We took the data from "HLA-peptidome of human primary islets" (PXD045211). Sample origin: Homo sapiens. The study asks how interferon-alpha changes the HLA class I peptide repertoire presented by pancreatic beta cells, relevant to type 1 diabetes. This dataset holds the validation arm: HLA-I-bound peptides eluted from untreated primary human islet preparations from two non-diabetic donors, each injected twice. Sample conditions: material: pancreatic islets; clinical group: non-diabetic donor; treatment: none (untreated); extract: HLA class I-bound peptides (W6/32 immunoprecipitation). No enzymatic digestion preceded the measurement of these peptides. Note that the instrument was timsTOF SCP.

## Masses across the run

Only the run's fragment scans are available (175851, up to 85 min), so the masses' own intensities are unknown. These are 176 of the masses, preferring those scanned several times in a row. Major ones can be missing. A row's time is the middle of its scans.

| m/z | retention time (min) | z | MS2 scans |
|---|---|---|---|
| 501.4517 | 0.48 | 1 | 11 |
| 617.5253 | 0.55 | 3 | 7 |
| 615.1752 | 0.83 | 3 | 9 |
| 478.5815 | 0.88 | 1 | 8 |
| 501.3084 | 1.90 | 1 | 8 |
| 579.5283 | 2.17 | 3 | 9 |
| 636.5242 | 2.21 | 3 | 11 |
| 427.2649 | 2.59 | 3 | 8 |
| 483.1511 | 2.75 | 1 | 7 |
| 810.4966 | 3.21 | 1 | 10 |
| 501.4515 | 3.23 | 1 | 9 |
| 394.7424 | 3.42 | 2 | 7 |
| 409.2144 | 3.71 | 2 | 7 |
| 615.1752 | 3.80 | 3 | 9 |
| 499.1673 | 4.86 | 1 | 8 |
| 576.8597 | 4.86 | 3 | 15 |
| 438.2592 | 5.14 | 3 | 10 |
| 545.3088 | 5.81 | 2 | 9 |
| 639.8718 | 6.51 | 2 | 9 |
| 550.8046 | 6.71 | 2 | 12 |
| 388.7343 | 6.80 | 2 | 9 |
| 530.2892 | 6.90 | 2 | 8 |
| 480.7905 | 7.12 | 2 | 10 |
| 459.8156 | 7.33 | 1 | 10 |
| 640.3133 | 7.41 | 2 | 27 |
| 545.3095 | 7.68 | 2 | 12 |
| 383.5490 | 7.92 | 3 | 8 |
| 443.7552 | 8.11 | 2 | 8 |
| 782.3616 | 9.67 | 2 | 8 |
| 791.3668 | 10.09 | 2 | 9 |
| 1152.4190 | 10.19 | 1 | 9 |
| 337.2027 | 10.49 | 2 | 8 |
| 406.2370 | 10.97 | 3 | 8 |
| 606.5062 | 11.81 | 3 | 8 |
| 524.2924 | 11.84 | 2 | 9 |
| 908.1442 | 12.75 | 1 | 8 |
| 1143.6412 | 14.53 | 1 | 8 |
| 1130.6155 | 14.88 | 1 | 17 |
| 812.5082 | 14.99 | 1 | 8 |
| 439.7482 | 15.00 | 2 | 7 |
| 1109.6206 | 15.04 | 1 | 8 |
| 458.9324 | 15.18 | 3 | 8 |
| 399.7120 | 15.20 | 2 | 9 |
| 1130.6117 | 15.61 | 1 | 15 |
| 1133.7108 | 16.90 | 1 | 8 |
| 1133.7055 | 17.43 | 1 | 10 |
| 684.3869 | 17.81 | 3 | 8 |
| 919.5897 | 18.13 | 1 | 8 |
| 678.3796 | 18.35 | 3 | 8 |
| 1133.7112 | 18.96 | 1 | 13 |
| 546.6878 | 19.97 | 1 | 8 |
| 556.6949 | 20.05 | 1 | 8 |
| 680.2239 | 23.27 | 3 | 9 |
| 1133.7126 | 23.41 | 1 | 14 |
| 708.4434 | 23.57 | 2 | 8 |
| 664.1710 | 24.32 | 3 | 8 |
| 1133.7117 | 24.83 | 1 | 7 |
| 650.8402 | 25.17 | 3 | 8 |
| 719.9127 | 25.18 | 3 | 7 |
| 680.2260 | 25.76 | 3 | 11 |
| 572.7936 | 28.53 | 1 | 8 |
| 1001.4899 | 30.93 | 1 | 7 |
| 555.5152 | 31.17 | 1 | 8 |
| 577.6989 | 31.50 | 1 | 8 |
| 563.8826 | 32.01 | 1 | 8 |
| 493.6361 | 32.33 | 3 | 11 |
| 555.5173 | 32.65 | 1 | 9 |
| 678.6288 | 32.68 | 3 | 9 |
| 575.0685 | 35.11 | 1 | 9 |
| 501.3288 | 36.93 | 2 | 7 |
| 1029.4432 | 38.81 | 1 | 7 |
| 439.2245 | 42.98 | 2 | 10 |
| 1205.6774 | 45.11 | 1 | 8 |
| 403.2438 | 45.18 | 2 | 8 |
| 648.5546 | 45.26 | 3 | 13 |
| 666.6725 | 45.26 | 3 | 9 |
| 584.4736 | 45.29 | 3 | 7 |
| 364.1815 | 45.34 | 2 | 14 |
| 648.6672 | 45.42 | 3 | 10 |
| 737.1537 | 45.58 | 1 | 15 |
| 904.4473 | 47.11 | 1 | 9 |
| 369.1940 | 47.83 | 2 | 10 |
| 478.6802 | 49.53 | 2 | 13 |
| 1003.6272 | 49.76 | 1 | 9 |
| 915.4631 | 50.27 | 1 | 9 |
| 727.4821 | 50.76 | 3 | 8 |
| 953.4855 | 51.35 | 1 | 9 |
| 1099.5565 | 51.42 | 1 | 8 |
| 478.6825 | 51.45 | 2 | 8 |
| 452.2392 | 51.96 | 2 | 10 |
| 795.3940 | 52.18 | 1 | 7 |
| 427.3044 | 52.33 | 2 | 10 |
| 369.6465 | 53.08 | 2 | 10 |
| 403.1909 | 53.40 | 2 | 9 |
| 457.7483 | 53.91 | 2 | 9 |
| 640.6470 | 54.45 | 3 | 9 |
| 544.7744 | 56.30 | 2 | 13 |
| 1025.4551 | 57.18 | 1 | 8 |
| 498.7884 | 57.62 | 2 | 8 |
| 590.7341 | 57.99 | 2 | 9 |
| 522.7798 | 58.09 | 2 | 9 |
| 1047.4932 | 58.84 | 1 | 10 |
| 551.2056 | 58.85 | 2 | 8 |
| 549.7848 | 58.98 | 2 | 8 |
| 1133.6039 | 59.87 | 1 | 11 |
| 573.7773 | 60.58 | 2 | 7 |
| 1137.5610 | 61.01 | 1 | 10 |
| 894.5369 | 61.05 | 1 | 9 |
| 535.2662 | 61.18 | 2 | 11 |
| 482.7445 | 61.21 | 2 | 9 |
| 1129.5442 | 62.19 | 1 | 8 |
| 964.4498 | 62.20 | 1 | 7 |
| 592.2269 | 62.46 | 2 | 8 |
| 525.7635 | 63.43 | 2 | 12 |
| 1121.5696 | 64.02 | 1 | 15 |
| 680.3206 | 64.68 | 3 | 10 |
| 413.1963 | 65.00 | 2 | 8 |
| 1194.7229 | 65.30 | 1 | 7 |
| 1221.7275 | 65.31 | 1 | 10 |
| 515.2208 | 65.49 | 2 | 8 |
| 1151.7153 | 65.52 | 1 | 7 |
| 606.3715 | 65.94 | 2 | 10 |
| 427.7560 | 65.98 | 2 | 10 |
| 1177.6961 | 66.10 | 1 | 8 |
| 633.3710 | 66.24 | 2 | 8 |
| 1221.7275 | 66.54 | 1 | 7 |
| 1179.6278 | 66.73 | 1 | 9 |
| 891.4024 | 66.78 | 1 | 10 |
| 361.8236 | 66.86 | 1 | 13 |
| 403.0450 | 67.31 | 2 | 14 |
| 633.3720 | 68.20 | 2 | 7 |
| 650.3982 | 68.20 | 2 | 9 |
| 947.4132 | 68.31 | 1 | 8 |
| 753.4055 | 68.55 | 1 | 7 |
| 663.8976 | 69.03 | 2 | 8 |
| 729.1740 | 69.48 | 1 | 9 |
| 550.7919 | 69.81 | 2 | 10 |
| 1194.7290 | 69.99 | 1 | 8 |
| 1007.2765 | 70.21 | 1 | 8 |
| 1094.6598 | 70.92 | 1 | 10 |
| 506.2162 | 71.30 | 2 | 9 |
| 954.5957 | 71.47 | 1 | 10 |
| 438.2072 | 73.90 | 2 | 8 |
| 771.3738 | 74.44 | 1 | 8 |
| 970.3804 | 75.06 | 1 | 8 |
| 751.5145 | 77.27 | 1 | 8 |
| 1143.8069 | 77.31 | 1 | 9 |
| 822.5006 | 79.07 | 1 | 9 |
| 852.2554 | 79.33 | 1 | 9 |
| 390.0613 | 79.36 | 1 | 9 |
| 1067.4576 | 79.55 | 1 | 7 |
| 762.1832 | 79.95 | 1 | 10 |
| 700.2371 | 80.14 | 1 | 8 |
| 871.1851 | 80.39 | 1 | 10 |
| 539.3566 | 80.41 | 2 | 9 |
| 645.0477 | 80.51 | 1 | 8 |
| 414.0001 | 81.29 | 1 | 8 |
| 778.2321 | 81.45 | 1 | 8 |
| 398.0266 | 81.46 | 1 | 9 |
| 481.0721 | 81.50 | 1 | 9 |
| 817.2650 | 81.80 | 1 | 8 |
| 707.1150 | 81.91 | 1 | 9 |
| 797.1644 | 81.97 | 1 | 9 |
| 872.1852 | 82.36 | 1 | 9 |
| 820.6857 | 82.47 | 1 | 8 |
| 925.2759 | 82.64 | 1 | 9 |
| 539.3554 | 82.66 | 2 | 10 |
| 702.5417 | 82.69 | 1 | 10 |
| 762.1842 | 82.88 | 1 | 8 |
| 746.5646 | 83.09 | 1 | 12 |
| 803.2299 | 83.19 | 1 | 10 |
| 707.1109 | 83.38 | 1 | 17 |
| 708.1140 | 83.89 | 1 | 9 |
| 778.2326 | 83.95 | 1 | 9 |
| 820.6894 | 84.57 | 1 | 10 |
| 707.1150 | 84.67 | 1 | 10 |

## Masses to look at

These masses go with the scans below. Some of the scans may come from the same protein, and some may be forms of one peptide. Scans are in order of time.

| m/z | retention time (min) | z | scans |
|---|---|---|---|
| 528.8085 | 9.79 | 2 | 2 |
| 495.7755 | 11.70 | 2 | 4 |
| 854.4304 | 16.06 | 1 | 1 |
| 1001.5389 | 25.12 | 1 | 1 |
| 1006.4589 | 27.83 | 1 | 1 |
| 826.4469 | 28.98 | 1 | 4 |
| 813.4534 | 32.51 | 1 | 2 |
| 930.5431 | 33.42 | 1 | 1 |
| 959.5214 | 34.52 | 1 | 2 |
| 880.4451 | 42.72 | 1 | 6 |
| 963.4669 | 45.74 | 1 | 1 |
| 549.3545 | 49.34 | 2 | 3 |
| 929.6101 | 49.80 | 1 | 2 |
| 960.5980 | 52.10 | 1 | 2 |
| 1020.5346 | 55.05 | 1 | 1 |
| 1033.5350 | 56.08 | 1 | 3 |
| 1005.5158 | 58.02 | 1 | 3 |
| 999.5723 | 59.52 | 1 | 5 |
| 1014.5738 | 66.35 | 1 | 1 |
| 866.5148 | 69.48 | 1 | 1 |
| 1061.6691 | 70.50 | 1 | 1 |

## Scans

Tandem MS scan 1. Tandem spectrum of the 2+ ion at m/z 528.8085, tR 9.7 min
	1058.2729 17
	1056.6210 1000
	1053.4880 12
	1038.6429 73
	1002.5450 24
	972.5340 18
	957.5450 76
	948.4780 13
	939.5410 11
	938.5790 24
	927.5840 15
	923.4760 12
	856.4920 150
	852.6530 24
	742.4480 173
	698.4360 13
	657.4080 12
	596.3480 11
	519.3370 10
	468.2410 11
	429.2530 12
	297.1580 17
Peak assignments: 742.4480 -> y7+, 856.4920 -> y8+ +N, 957.5450 -> y9+ +T, 939.5410 -> y9-H2O+, 297.1580 -> b3-H2O+, 468.2410 -> int PDIAA, 596.3480 -> int PDIAAK
Shortlist:
#1 VTNPDIAAKK: 90%

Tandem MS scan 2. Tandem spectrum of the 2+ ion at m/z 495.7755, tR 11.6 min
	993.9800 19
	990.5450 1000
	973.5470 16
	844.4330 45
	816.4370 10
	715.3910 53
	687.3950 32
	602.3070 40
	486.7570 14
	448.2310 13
Peak assignments: 448.2310 -> b4+, 602.3070 -> b6+ +PG, 715.3910 -> b7+ +L, 844.4330 -> b8+ +E, 816.4370 -> y8-H2O+, 687.3950 -> a7+, 486.7570 -> p-H2O++, 990.5450 -> p+
Shortlist:
#1 RAYGPGLEK: 90%

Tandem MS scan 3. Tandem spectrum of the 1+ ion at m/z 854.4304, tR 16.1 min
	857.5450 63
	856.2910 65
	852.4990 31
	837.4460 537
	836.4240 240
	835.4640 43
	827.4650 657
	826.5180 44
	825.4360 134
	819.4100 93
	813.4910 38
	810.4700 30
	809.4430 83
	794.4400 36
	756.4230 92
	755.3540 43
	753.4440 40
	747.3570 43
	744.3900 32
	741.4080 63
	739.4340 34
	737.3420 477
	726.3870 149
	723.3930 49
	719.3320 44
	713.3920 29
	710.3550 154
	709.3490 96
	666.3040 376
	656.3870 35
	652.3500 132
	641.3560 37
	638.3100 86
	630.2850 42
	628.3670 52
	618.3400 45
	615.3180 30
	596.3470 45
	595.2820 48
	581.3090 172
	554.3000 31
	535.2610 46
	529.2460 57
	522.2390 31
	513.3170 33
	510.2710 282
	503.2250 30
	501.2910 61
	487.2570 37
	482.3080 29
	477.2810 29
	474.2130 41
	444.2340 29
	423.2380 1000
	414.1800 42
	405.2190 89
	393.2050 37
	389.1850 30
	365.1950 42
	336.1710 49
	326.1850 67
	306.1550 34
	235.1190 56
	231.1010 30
Peak assignments: 326.1850 -> y3+ +HAV, 423.2380 -> y4+ +P, 510.2710 -> y5+ +S, 581.3090 -> y6+ +A, 652.3500 -> y7+ +A, 529.2460 -> b6+, 666.3040 -> b7+ +H, 737.3420 -> b8+ +A, 414.1800 -> b5-H2O+, 719.3320 -> b8-H2O+, 638.3100 -> a7+, 709.3490 -> a8+, 836.4240 -> p-H2O+, 235.1190 -> int PH, 306.1550 -> int PHA
Shortlist:
#1 AMAASPHAV: 99%

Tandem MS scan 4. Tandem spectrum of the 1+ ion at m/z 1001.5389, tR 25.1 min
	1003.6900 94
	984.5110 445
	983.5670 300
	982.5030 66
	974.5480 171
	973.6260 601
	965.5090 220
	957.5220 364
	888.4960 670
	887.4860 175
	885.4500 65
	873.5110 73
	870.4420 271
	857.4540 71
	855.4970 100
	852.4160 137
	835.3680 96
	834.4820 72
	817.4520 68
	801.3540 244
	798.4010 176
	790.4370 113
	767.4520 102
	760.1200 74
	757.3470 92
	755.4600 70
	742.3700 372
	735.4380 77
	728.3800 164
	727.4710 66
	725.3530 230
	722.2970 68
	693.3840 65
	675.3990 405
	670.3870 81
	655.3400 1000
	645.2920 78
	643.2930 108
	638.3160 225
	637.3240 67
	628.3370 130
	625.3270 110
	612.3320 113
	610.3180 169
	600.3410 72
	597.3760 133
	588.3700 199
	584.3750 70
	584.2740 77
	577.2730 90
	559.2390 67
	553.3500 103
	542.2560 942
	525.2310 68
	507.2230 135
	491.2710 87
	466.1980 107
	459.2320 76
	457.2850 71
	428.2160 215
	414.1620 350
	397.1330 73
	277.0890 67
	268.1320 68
Peak assignments: 588.3700 -> y5+, 675.3990 -> y6+ +S, 790.4370 -> y7+ +D, 887.4860 -> y8+ +P, 414.1620 -> b4+, 542.2560 -> b5+ +K, 655.3400 -> b6+ +L, 742.3700 -> b7+ +S, 870.4420 -> b8+ +Q, 397.1330 -> b4-NH3+, 525.2310 -> b5-NH3+, 637.3240 -> b6-H2O+, 638.3160 -> b6-NH3+, 725.3530 -> b7-NH3+, 852.4160 -> b8-H2O+, 984.5110 -> p-NH3+, 428.2160 -> int PDSK, 628.3370 -> int PDSKLS
Shortlist:
#1 NPDSKLSQL: 98%

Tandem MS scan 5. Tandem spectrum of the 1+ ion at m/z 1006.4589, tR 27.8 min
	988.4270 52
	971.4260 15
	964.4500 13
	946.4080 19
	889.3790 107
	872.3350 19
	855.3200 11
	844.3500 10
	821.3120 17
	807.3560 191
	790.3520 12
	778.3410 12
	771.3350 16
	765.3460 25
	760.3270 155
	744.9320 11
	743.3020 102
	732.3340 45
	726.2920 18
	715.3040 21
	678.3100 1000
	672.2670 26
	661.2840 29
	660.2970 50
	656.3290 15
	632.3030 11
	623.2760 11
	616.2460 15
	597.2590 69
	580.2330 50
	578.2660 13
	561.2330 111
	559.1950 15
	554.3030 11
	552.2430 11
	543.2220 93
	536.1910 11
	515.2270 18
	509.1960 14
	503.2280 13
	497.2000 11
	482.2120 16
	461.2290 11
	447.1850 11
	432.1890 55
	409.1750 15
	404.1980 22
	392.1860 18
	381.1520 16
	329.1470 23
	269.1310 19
Peak assignments: 678.3100 -> y6+, 807.3560 -> y7+ +E, 329.1470 -> b3+ +AQE, 597.2590 -> b6+ +PGN, 760.3270 -> b7+ +Y, 889.3790 -> b8+ +E, 392.1860 -> y3-H2O+, 660.2970 -> y6-H2O+, 661.2840 -> y6-NH3+, 409.1750 -> b4-NH3+, 580.2330 -> b6-NH3+, 743.3020 -> b7-NH3+, 872.3350 -> b8-NH3+, 732.3340 -> a7+, 988.4270 -> p-H2O+, 432.1890 -> int PGNY, 561.2330 -> int PGNYE
Shortlist:
#1 AQEPGNYEV: 99%

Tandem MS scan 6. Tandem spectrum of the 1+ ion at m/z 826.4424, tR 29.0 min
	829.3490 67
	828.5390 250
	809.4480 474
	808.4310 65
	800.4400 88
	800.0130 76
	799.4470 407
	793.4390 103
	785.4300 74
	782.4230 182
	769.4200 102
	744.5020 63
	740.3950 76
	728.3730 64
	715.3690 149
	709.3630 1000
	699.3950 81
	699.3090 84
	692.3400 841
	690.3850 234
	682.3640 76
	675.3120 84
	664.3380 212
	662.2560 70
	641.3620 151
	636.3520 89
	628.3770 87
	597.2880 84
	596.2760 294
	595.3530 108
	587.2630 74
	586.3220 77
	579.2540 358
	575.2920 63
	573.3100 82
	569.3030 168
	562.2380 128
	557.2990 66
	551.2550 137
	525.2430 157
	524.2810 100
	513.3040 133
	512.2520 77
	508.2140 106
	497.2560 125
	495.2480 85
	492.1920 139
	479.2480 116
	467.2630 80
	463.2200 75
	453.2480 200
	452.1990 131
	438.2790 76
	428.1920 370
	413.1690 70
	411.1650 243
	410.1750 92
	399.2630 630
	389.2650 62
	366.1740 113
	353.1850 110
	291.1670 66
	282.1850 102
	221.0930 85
Peak assignments: 399.2630 -> y4+, 513.3040 -> y5+ +N, 641.3620 -> y7+ +AG, 769.4200 -> y8+ +Q, 428.1920 -> b5+, 525.2430 -> b6+ +P, 596.2760 -> b7+ +A, 709.3630 -> b8+ +L, 410.1750 -> b5-H2O+, 411.1650 -> b5-NH3+, 508.2140 -> b6-NH3+, 579.2540 -> b7-NH3+, 692.3400 -> b8-NH3+, 808.4310 -> p-H2O+, 282.1850 -> int PAL, 597.2880 -> b7+ iso1
Shortlist:
#1 GQAGNPALV: 99%

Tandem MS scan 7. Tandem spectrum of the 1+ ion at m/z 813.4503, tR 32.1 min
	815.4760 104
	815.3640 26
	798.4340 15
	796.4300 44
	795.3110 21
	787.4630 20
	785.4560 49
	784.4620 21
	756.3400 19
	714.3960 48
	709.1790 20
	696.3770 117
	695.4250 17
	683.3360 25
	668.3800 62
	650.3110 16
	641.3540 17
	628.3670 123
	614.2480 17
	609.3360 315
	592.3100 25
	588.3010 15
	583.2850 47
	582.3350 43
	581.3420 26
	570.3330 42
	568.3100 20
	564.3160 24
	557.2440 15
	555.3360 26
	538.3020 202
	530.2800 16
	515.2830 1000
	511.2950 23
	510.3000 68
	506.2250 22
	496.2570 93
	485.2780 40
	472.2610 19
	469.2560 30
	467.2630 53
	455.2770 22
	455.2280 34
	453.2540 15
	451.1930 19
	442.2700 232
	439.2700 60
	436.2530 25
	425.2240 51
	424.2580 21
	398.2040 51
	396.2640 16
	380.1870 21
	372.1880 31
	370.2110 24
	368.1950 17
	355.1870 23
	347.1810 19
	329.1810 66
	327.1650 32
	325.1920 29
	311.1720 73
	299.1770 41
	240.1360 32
Peak assignments: 515.2830 -> y6+, 628.3670 -> y7+ +I, 299.1770 -> b3+ +GQI, 467.2630 -> b5+ +PA, 538.3020 -> b6+ +A, 609.3360 -> b7+ +A, 696.3770 -> b8+ +S, 329.1810 -> y4-H2O+, 592.3100 -> b7-NH3+, 439.2700 -> a5+, 510.3000 -> a6+, 581.3420 -> a7+, 668.3800 -> a8+, 796.4300 -> p-NH3+, 240.1360 -> int PAA, 311.1720 -> int PAAA, 398.2040 -> int PAAAS, 511.2950 -> a6+ iso1
Shortlist:
#1 GQIPAAASV: 95%

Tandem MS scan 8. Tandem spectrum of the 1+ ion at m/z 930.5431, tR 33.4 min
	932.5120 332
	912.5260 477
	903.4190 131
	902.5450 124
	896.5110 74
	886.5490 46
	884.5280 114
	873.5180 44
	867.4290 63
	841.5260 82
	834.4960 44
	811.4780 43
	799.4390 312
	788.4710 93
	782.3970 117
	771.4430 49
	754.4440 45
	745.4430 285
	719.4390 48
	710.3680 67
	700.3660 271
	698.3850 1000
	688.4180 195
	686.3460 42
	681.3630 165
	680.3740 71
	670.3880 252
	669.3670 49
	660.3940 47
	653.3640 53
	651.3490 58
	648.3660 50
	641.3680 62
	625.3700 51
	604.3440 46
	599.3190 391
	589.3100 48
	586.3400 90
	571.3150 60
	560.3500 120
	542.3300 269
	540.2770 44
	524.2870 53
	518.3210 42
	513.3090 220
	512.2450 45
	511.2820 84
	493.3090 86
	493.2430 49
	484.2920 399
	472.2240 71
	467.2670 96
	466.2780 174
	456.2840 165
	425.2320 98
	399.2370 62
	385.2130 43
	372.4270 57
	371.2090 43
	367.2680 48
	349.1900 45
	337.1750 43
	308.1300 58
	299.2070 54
Peak assignments: 560.3500 -> y5+, 688.4180 -> y6+ +K, 745.4430 -> y7+ +G, 873.5180 -> y8+ +Q, 371.2090 -> b4+, 484.2920 -> b5+ +L, 599.3190 -> b6+ +D, 698.3850 -> b7+ +V, 799.4390 -> b8+ +T, 542.3300 -> y5-H2O+, 466.2780 -> b5-H2O+, 467.2670 -> b5-NH3+, 680.3740 -> b7-H2O+, 681.3630 -> b7-NH3+, 782.3970 -> b8-NH3+, 670.3880 -> a7+, 771.4430 -> a8+, 912.5260 -> p-H2O+, 299.2070 -> int GKL, 456.2840 -> int KLDV
Shortlist:
#1 GQGKLDVTI: 99%

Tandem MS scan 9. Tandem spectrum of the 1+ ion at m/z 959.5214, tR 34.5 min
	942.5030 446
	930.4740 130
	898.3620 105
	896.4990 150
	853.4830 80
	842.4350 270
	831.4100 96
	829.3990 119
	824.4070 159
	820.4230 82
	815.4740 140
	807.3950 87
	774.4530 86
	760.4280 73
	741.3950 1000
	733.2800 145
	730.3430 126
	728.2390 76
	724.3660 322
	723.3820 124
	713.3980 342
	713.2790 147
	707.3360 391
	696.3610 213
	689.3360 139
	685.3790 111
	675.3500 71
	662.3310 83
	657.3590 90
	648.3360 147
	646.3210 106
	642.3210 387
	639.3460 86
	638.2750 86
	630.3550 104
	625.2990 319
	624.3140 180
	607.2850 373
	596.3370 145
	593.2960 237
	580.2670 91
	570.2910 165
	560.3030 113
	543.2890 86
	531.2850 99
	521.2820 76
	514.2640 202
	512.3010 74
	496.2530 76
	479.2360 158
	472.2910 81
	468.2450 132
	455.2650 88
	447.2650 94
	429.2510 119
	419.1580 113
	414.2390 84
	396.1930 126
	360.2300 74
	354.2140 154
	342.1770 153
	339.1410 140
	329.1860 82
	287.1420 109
Peak assignments: 560.3030 -> y5+, 774.4530 -> y7+ +TL, 287.1420 -> b3+ +GQT, 514.2640 -> b5+ +LN, 642.3210 -> b6+ +Q, 741.3950 -> b7+ +V, 842.4350 -> b8+ +T, 429.2510 -> y4-NH3+, 543.2890 -> y5-NH3+, 496.2530 -> b5-H2O+, 624.3140 -> b6-H2O+, 625.2990 -> b6-NH3+, 723.3820 -> b7-H2O+, 724.3660 -> b7-NH3+, 824.4070 -> b8-H2O+, 713.3980 -> a7+, 942.5030 -> p-NH3+, 329.1860 -> int TLN, 342.1770 -> int NQV, 455.2650 -> int LNQV
Shortlist:
#1 GQTLNQVTV: 95%

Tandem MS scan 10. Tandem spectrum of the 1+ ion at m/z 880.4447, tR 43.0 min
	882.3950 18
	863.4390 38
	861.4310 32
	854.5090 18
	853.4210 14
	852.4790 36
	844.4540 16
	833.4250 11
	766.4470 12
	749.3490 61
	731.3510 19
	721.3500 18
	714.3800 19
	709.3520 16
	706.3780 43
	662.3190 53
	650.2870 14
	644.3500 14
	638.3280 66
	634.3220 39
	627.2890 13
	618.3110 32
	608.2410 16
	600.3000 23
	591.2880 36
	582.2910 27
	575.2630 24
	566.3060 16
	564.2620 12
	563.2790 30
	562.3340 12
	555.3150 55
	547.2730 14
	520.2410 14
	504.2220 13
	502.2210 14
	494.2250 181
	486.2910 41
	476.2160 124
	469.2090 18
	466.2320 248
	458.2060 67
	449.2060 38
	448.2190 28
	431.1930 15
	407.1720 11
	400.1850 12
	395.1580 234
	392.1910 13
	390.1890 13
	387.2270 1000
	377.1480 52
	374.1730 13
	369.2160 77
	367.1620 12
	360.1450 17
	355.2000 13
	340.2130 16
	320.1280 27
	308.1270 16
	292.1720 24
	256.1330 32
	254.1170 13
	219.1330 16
Peak assignments: 219.1330 -> y2+ +SL, 387.2270 -> y4+ +PA, 486.2910 -> y5+ +V, 706.3780 -> y7+ +YG, 395.1580 -> b4+, 494.2250 -> b5+ +V, 591.2880 -> b6+ +P, 662.3190 -> b7+ +A, 749.3490 -> b8+ +S, 369.2160 -> y4-H2O+, 377.1480 -> b4-H2O+, 476.2160 -> b5-H2O+, 731.3510 -> b8-H2O+, 367.1620 -> a4+, 466.2320 -> a5+, 563.2790 -> a6+, 634.3220 -> a7+, 721.3500 -> a8+, 256.1330 -> int PAS, 308.1270 -> int SYG, 355.2000 -> int VPAS
Shortlist:
#1 SSYGVPASL: 99%

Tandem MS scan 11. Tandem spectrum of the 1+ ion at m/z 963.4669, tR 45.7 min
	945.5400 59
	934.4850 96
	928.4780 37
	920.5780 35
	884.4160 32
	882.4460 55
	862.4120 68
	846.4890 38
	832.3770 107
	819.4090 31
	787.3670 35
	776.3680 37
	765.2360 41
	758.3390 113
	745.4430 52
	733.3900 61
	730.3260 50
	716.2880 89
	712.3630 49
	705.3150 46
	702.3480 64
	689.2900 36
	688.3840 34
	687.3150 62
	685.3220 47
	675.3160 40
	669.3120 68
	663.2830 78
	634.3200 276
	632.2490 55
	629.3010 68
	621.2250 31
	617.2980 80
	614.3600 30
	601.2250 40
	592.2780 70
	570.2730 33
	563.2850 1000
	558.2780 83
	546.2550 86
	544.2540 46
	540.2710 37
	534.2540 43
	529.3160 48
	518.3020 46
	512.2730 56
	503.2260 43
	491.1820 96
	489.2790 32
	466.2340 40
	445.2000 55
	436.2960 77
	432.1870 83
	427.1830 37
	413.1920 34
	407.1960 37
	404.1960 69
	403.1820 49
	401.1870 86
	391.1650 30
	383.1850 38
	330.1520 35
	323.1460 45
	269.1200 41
Peak assignments: 466.2340 -> y4+, 563.2850 -> y5+ +P, 634.3200 -> y6+ +A, 862.4120 -> y8+ +PM, 330.1520 -> b3+ +TPM, 401.1870 -> b4+ +A, 669.3120 -> b7+ +PGN, 832.3770 -> b8+ +Y, 546.2550 -> y5-NH3+, 617.2980 -> y6-NH3+, 383.1850 -> b4-H2O+, 432.1870 -> int PGNY
Shortlist:
#1 TPMAPGNYL: 99%

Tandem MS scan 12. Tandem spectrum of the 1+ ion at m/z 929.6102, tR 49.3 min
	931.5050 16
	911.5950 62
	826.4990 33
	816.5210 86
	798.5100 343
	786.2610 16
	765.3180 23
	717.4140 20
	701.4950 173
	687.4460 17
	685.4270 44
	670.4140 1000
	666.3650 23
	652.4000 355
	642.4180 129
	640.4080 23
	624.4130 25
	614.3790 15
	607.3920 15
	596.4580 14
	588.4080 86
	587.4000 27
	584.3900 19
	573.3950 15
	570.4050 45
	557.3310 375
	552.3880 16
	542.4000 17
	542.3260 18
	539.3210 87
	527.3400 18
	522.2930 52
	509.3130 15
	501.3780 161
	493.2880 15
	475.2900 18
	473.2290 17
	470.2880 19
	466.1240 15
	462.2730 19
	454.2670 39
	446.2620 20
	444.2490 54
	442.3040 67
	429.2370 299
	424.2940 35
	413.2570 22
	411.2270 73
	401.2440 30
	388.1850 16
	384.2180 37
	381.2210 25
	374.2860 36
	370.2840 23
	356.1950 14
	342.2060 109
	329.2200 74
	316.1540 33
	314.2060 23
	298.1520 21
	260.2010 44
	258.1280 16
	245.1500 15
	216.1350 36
Peak assignments: 260.2010 -> y2+ +KL, 501.3780 -> y4+ +KI, 588.4080 -> y5+ +S, 701.4950 -> y6+ +L, 816.5210 -> y7+ +D, 342.2060 -> b3+ +LDL, 429.2370 -> b4+ +S, 557.3310 -> b5+ +K, 670.4140 -> b6+ +I, 798.5100 -> b7+ +K, 570.4050 -> y5-H2O+, 411.2270 -> b4-H2O+, 539.3210 -> b5-H2O+, 652.4000 -> b6-H2O+, 314.2060 -> a3+, 401.2440 -> a4+, 642.4180 -> a6+, 911.5950 -> p-H2O+, 216.1350 -> int SK, 316.1540 -> int DLS, 329.2200 -> int LSK, 370.2840 -> int KIK, 442.3040 -> int LSKI, 444.2490 -> int DLSK
Shortlist:
#1 LDLSKIKL: 99%

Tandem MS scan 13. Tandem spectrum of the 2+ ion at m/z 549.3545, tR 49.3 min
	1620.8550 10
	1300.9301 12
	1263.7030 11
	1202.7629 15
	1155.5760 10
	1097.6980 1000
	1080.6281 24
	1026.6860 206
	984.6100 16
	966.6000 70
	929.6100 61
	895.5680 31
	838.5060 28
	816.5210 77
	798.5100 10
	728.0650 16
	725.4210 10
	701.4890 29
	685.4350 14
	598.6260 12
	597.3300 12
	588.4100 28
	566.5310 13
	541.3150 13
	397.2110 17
Compared with scan 12, this peptide measures about 168.09 Da heavier. The peaks in common include that scan's y5+, y6+ and y7+. Moved by the same mass: that scan's b4+ to 597.3300 (b6+ here), b5+ to 725.4210 (b7+ here), b6+ to 838.5060 (b8+ here), b7+ to 966.6000 (b9+ here).
Peak assignments: 588.4100 -> y5+, 701.4890 -> y6+ +L, 816.5210 -> y7+ +D, 929.6100 -> y8+ +L, 397.2110 -> b4+, 597.3300 -> b6+ +LS, 725.4210 -> b7+ +K, 838.5060 -> b8+ +I, 966.6000 -> b9+ +K, 798.5100 -> y7-H2O+, 1097.6980 -> p+
Shortlist:
#1 APLDLSKIKL: 99%

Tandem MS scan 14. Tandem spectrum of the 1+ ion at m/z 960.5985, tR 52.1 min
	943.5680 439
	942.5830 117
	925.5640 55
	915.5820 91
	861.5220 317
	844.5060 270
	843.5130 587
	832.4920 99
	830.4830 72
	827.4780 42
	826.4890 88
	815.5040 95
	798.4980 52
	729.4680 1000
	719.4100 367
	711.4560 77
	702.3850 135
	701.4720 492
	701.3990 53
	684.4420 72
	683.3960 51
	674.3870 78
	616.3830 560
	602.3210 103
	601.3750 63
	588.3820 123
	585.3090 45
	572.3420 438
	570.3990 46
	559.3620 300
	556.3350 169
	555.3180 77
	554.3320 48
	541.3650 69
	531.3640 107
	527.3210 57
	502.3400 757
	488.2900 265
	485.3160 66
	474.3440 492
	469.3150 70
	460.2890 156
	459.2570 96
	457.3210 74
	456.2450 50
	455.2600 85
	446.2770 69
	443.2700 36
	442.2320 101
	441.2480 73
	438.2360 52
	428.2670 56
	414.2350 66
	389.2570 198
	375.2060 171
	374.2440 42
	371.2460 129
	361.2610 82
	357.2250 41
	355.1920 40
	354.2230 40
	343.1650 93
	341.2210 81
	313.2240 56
Peak assignments: 459.2570 -> y5+, 572.3420 -> y6+ +I, 719.4100 -> y7+ +F, 832.4920 -> y8+ +L, 389.2570 -> b3+ +KLF, 502.3400 -> b4+ +I, 559.3620 -> b5+ +G, 616.3830 -> b6+ +G, 729.4680 -> b7+ +L, 843.5130 -> b8+ +N, 442.2320 -> y5-NH3+, 555.3180 -> y6-NH3+, 702.3850 -> y7-NH3+, 485.3160 -> b4-NH3+, 711.4560 -> b7-H2O+, 826.4890 -> b8-NH3+, 361.2610 -> a3+, 474.3440 -> a4+, 531.3640 -> a5+, 588.3820 -> a6+, 701.4720 -> a7+, 942.5830 -> p-H2O+, 943.5680 -> p-NH3+, 341.2210 -> int IGGL, 374.2440 -> int LFI, 375.2060 -> int FIGG, 844.5060 -> b8+ iso1
Shortlist:
#1 KLFIGGLNV: 99%

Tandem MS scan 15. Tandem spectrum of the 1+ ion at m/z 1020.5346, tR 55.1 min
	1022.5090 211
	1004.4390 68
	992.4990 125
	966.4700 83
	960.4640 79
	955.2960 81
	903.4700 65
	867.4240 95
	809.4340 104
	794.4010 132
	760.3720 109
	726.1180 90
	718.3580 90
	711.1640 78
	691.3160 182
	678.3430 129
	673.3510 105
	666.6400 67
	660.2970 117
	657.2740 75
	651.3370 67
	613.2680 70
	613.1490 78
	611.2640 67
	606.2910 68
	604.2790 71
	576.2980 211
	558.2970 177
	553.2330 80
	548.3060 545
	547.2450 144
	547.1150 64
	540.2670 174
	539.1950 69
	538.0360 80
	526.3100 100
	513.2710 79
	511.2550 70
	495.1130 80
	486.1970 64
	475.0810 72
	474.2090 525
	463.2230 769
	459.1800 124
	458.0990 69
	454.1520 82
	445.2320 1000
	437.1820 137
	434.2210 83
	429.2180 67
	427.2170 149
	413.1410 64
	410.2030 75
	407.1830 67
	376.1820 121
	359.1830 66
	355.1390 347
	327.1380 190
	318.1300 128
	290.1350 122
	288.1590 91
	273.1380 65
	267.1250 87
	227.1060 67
Peak assignments: 445.2320 -> y4+, 558.2970 -> y5+ +I, 760.3720 -> y7+ +SD, 463.2230 -> b4+, 576.2980 -> b5+ +I, 673.3510 -> b6+ +P, 903.4700 -> b8+ +ET, 427.2170 -> y4-H2O+, 548.3060 -> a5+
Shortlist:
#1 FLSDIPETV: 65%
#2 YLADLPTLD: 35%
More than one sequence is compatible with the scan.

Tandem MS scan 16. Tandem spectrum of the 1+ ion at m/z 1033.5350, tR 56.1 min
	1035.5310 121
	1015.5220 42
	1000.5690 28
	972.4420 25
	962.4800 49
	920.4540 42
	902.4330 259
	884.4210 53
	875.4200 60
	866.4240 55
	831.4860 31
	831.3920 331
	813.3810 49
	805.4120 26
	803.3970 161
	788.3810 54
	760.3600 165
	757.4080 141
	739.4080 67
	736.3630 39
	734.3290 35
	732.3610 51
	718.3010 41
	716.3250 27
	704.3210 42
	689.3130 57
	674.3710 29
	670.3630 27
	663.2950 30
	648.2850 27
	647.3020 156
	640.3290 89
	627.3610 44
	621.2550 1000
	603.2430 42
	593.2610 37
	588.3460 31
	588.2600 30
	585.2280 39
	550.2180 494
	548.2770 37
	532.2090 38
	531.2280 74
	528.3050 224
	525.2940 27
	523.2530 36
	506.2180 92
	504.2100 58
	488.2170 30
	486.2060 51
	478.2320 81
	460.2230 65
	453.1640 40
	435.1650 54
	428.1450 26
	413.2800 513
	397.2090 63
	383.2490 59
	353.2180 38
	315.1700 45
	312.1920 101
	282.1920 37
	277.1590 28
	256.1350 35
Peak assignments: 413.2800 -> y4+, 528.3050 -> y5+ +D, 962.4800 -> y9+, 256.1350 -> b3+ +APS, 506.2180 -> b5+ +SY, 621.2550 -> b6+ +D, 718.3010 -> b7+ +P, 831.3920 -> b8+ +L, 902.4330 -> b9+ +A, 488.2170 -> b5-H2O+, 603.2430 -> b6-H2O+, 813.3810 -> b8-H2O+, 884.4210 -> b9-H2O+, 478.2320 -> a5+, 593.2610 -> a6+, 803.3970 -> a8+, 1015.5220 -> p-H2O+, 397.2090 -> int DPLA, 453.1640 -> int SSYD, 550.2180 -> int PSSYD
Shortlist:
#1 APSSYDPLAL: 99%

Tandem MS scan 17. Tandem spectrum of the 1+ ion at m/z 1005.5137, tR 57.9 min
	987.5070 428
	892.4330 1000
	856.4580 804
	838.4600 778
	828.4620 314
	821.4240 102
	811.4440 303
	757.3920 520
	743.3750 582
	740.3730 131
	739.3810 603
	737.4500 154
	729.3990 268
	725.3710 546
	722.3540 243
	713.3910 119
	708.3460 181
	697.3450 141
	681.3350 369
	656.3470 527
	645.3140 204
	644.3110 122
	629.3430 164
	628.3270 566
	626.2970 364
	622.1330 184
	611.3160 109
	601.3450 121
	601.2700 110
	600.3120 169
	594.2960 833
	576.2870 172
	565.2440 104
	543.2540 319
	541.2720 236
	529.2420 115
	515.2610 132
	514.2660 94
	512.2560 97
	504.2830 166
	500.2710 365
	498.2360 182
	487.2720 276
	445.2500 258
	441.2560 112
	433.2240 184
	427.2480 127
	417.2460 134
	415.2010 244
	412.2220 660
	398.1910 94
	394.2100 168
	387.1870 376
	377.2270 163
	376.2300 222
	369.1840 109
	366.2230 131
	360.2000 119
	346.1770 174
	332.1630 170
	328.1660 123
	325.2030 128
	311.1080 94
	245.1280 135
Peak assignments: 594.2960 -> y5+, 681.3350 -> y6+ +S, 892.4330 -> y8+ +PN, 412.2220 -> b4+, 656.3470 -> b6+ +PF, 757.3920 -> b7+ +T, 856.4580 -> b8+ +V, 332.1630 -> y3-H2O+, 576.2870 -> y5-H2O+, 394.2100 -> b4-H2O+, 739.3810 -> b7-H2O+, 740.3730 -> b7-NH3+, 838.4600 -> b8-H2O+, 729.3990 -> a7+, 828.4620 -> a8+, 987.5070 -> p-H2O+, 245.1280 -> int PF, 328.1660 -> int PFT-H2O, 346.1770 -> int PFT, 445.2500 -> int PFTV, 543.2540 -> int PNSPF, 644.3110 -> int PNSPFT
Shortlist:
#1 IPNSPFTVM: 99%

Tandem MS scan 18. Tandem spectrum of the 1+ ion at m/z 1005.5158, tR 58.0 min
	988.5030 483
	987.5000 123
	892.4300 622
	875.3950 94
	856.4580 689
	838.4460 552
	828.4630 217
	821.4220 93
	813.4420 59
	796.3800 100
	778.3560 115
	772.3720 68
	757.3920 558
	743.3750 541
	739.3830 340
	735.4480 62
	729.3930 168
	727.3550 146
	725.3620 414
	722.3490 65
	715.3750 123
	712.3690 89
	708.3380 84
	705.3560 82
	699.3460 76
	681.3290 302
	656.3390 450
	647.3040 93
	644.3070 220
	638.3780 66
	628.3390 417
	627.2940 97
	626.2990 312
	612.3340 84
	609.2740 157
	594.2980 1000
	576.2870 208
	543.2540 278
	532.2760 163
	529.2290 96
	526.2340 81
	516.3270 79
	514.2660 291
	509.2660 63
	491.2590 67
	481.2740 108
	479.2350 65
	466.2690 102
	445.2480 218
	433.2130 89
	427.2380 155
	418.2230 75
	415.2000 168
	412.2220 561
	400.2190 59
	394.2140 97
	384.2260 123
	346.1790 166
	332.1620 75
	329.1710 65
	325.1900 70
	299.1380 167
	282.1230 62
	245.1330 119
The same precursor as scan 17 and at about the same time. Recurring here: that scan's b4+, b6+, b7+, b8+, y5+, y6+ and y8+.
Peak assignments: 594.2980 -> y5+, 681.3290 -> y6+ +S, 892.4300 -> y8+ +PN, 325.1900 -> b3+ +IPN, 412.2220 -> b4+ +S, 509.2660 -> b5+ +P, 656.3390 -> b6+ +F, 757.3920 -> b7+ +T, 856.4580 -> b8+ +V, 332.1620 -> y3-H2O+, 479.2350 -> y4-H2O+, 576.2870 -> y5-H2O+, 778.3560 -> y7-NH3+, 875.3950 -> y8-NH3+, 394.2140 -> b4-H2O+, 491.2590 -> b5-H2O+, 739.3830 -> b7-H2O+, 838.4460 -> b8-H2O+, 384.2260 -> a4+, 481.2740 -> a5+, 628.3390 -> a6+, 729.3930 -> a7+, 828.4630 -> a8+, 987.5000 -> p-H2O+, 988.5030 -> p-NH3+, 245.1330 -> int PF, 299.1380 -> int PNS, 346.1790 -> int PFT, 433.2130 -> int SPFT, 445.2480 -> int PFTV, 543.2540 -> int PNSPF, 644.3070 -> int PNSPFT
Shortlist:
#1 IPNSPFTVM: 99%

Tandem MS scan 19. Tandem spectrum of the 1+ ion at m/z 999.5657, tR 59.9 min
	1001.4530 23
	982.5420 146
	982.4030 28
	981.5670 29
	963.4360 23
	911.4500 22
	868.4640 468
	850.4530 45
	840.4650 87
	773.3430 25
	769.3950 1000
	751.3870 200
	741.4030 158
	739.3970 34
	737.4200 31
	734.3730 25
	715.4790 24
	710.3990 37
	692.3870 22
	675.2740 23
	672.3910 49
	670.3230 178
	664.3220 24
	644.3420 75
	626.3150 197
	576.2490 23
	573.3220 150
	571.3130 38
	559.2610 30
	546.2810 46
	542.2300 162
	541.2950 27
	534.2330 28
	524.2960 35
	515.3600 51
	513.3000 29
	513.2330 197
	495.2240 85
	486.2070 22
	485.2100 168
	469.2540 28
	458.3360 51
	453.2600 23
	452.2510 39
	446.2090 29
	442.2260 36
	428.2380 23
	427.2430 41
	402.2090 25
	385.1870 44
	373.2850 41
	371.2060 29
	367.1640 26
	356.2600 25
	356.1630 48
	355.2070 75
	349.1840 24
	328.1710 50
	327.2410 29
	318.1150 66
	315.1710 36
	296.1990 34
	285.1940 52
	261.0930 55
Peak assignments: 458.3360 -> y4+, 515.3600 -> y5+ +G, 356.1630 -> b3+ +(pyro)-QLM, 485.2100 -> b4+ +E, 542.2300 -> b5+ +G, 670.3230 -> b6+ +K, 769.3950 -> b7+ +V, 868.4640 -> b8+ +V, 751.3870 -> b7-H2O+, 850.4530 -> b8-H2O+, 328.1710 -> a3+, 741.4030 -> a7+, 840.4650 -> a8+, 982.5420 -> p-NH3+, 261.0930 -> int ME, 285.1940 -> int GKV, 315.1710 -> int EGK, 318.1150 -> int MEG, 327.2410 -> int KVV, 446.2090 -> int MEGK, 486.2070 -> b4+ iso1
Shortlist:
#1 (pyro)-QLMEGKVVL: 99%

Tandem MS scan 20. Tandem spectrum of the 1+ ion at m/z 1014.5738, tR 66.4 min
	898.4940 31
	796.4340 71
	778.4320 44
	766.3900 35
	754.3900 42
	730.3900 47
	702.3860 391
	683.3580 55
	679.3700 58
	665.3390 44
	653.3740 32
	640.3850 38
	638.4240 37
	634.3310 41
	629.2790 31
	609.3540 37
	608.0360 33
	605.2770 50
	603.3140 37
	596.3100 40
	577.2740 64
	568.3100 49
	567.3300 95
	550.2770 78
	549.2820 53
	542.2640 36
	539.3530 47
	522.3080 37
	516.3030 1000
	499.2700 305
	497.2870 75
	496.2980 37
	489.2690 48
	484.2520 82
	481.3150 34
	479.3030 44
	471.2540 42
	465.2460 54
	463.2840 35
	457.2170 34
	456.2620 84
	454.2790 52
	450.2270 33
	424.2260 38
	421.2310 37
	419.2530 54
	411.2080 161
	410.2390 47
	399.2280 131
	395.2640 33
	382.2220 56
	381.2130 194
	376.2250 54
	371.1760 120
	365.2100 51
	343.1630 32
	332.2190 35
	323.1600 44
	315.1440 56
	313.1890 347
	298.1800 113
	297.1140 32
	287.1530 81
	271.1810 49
Peak assignments: 332.2190 -> y3+ +LTV, 419.2530 -> y4+ +S, 516.3030 -> y5+ +P, 702.3860 -> y6+ +W, 313.1890 -> b3+ +ALQ, 499.2700 -> b4+ +W, 683.3580 -> b6+ +PS, 796.4340 -> b7+ +L, 665.3390 -> b6-H2O+, 778.4320 -> b7-H2O+, 287.1530 -> int QW-CO, 298.1800 -> int PSL, 315.1440 -> int QW, 371.1760 -> int WPS, 399.2280 -> int PSLT, 484.2520 -> int WPSL
Shortlist:
#1 ALQWPSLTV: 99%

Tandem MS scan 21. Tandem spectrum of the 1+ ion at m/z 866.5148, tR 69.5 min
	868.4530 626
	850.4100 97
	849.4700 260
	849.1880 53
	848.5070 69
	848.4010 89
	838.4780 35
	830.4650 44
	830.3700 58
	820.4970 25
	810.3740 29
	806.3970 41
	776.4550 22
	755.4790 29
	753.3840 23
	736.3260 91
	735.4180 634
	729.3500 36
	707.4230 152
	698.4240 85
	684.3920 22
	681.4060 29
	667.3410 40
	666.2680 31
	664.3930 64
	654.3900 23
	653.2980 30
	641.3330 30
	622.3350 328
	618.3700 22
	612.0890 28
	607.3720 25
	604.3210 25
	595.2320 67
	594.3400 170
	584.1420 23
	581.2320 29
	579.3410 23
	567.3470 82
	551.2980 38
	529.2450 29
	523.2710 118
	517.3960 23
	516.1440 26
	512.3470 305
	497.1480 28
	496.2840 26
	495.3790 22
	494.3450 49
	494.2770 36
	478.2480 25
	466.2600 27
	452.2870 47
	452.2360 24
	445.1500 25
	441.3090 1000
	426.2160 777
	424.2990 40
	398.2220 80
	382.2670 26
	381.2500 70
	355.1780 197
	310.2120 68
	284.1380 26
Peak assignments: 441.3090 -> y4+, 512.3470 -> y5+ +A, 698.4240 -> y6+ +W, 355.1780 -> b3+ +APW, 426.2160 -> b4+ +A, 523.2710 -> b5+ +P, 622.3350 -> b6+ +V, 735.4180 -> b7+ +L, 604.3210 -> b6-H2O+, 398.2220 -> a4+, 594.3400 -> a6+, 707.4230 -> a7+, 848.5070 -> p-H2O+, 284.1380 -> int PW, 310.2120 -> int PVL, 381.2500 -> int APVL, 452.2360 -> int PWAP, 551.2980 -> int PWAPV, 664.3930 -> int PWAPVL
Shortlist:
#1 APWAPVLL: 99%

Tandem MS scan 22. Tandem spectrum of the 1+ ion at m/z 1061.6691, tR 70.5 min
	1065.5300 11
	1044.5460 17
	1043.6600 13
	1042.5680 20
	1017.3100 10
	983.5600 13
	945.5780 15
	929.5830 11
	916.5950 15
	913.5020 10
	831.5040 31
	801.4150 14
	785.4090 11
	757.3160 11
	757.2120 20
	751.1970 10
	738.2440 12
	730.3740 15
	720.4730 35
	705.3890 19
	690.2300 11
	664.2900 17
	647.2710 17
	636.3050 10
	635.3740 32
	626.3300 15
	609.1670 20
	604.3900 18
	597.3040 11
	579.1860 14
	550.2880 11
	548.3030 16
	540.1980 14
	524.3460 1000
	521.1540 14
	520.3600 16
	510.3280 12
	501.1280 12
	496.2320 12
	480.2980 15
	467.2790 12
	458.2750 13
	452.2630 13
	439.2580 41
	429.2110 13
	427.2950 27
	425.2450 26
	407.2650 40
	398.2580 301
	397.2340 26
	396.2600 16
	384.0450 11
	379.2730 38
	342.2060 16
Peak assignments: 427.2950 -> y4+, 524.3460 -> y5+ +P, 720.4730 -> y7+ +PV, 342.2060 -> b3+ +LLD, 439.2580 -> b4+ +P, 635.3740 -> b6+ +VP, 831.5040 -> b8+ +PV, 1043.6600 -> p-H2O+, 407.2650 -> int PPVL, 425.2450 -> int LDPV
Shortlist:
#1 LLDPVPPVLV: 99%

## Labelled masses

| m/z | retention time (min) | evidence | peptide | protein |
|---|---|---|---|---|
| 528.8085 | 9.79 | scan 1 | VTNPDIAAKK | UTP20 |
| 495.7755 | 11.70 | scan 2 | RAYGPGLEK | FLNB |
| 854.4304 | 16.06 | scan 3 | AMAASPHAV | HNRNPA0 |
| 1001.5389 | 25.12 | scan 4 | NPDSKLSQL | BPTF |
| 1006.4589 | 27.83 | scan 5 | AQEPGNYEV | FLNB |
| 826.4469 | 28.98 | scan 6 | GQAGNPALV | FLNB |
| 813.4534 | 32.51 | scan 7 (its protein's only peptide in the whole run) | GQIPAAASV | AMOT (rests on one peptide) |
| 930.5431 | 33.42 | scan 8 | GQGKLDVTI | FLNB |
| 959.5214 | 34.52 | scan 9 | GQTLNQVTV | BPTF |
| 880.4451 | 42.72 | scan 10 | SSYGVPASL | FLNB |
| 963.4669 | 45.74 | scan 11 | TPMAPGNYL | FLNB (or a close relative) |
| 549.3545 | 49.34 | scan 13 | APLDLSKIKL | FLNB |
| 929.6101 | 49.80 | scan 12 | LDLSKIKL | FLNB |
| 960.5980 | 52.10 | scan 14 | KLFIGGLNV | HNRNPA0 |
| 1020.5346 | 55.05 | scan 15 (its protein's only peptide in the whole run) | FLSDIPETV (uncertain) | ACAA1, if the peptide is right (rests on one peptide) |
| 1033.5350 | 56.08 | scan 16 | APSSYDPLAL | SIK2 |
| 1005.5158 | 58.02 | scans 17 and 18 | IPNSPFTVM | FLNB |
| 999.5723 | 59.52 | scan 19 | (pyro)-QLMEGKVVL | UTP20 |
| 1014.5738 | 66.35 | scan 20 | ALQWPSLTV | RBBP7 |
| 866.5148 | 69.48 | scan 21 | APWAPVLL | DPP7 |
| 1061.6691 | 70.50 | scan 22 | LLDPVPPVLV | SIK2 |

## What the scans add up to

- Scans 1 and 19: 2 peptides of Small subunit processome component 20 homolog (UTP20, O75691). These scans cover residues 1596-1604 and 2736-2745 of its 2785 residues.
- Scans 2, 5, 6, 8, 10, 11, 12, 13, 17 and 18: 9 peptides of Filamin-B (FLNB, O75369). These scans cover residues 649-657, 940-949, 973-981, 1528-1536, 1695-1703, 2254-2262, 2379-2387 and 2443-2451 of its 2602 residues. 1 of the peptides could also come from a close relative.
- Scans 3 and 14: 2 peptides of Heterogeneous nuclear ribonucleoprotein A0 (HNRNPA0, Q13151). These scans cover residues 8-16 and 64-72 of its 305 residues.
- Scans 4 and 9: 2 peptides of Nucleosome-remodeling factor subunit BPTF (BPTF, Q12830). These scans cover residues 782-790 and 2533-2541 of its 3046 residues.
- Scans 16 and 22: 2 peptides of Serine/threonine-protein kinase SIK2 (SIK2, Q9H0K1). These scans cover residues 427-436 and 891-900 of its 926 residues.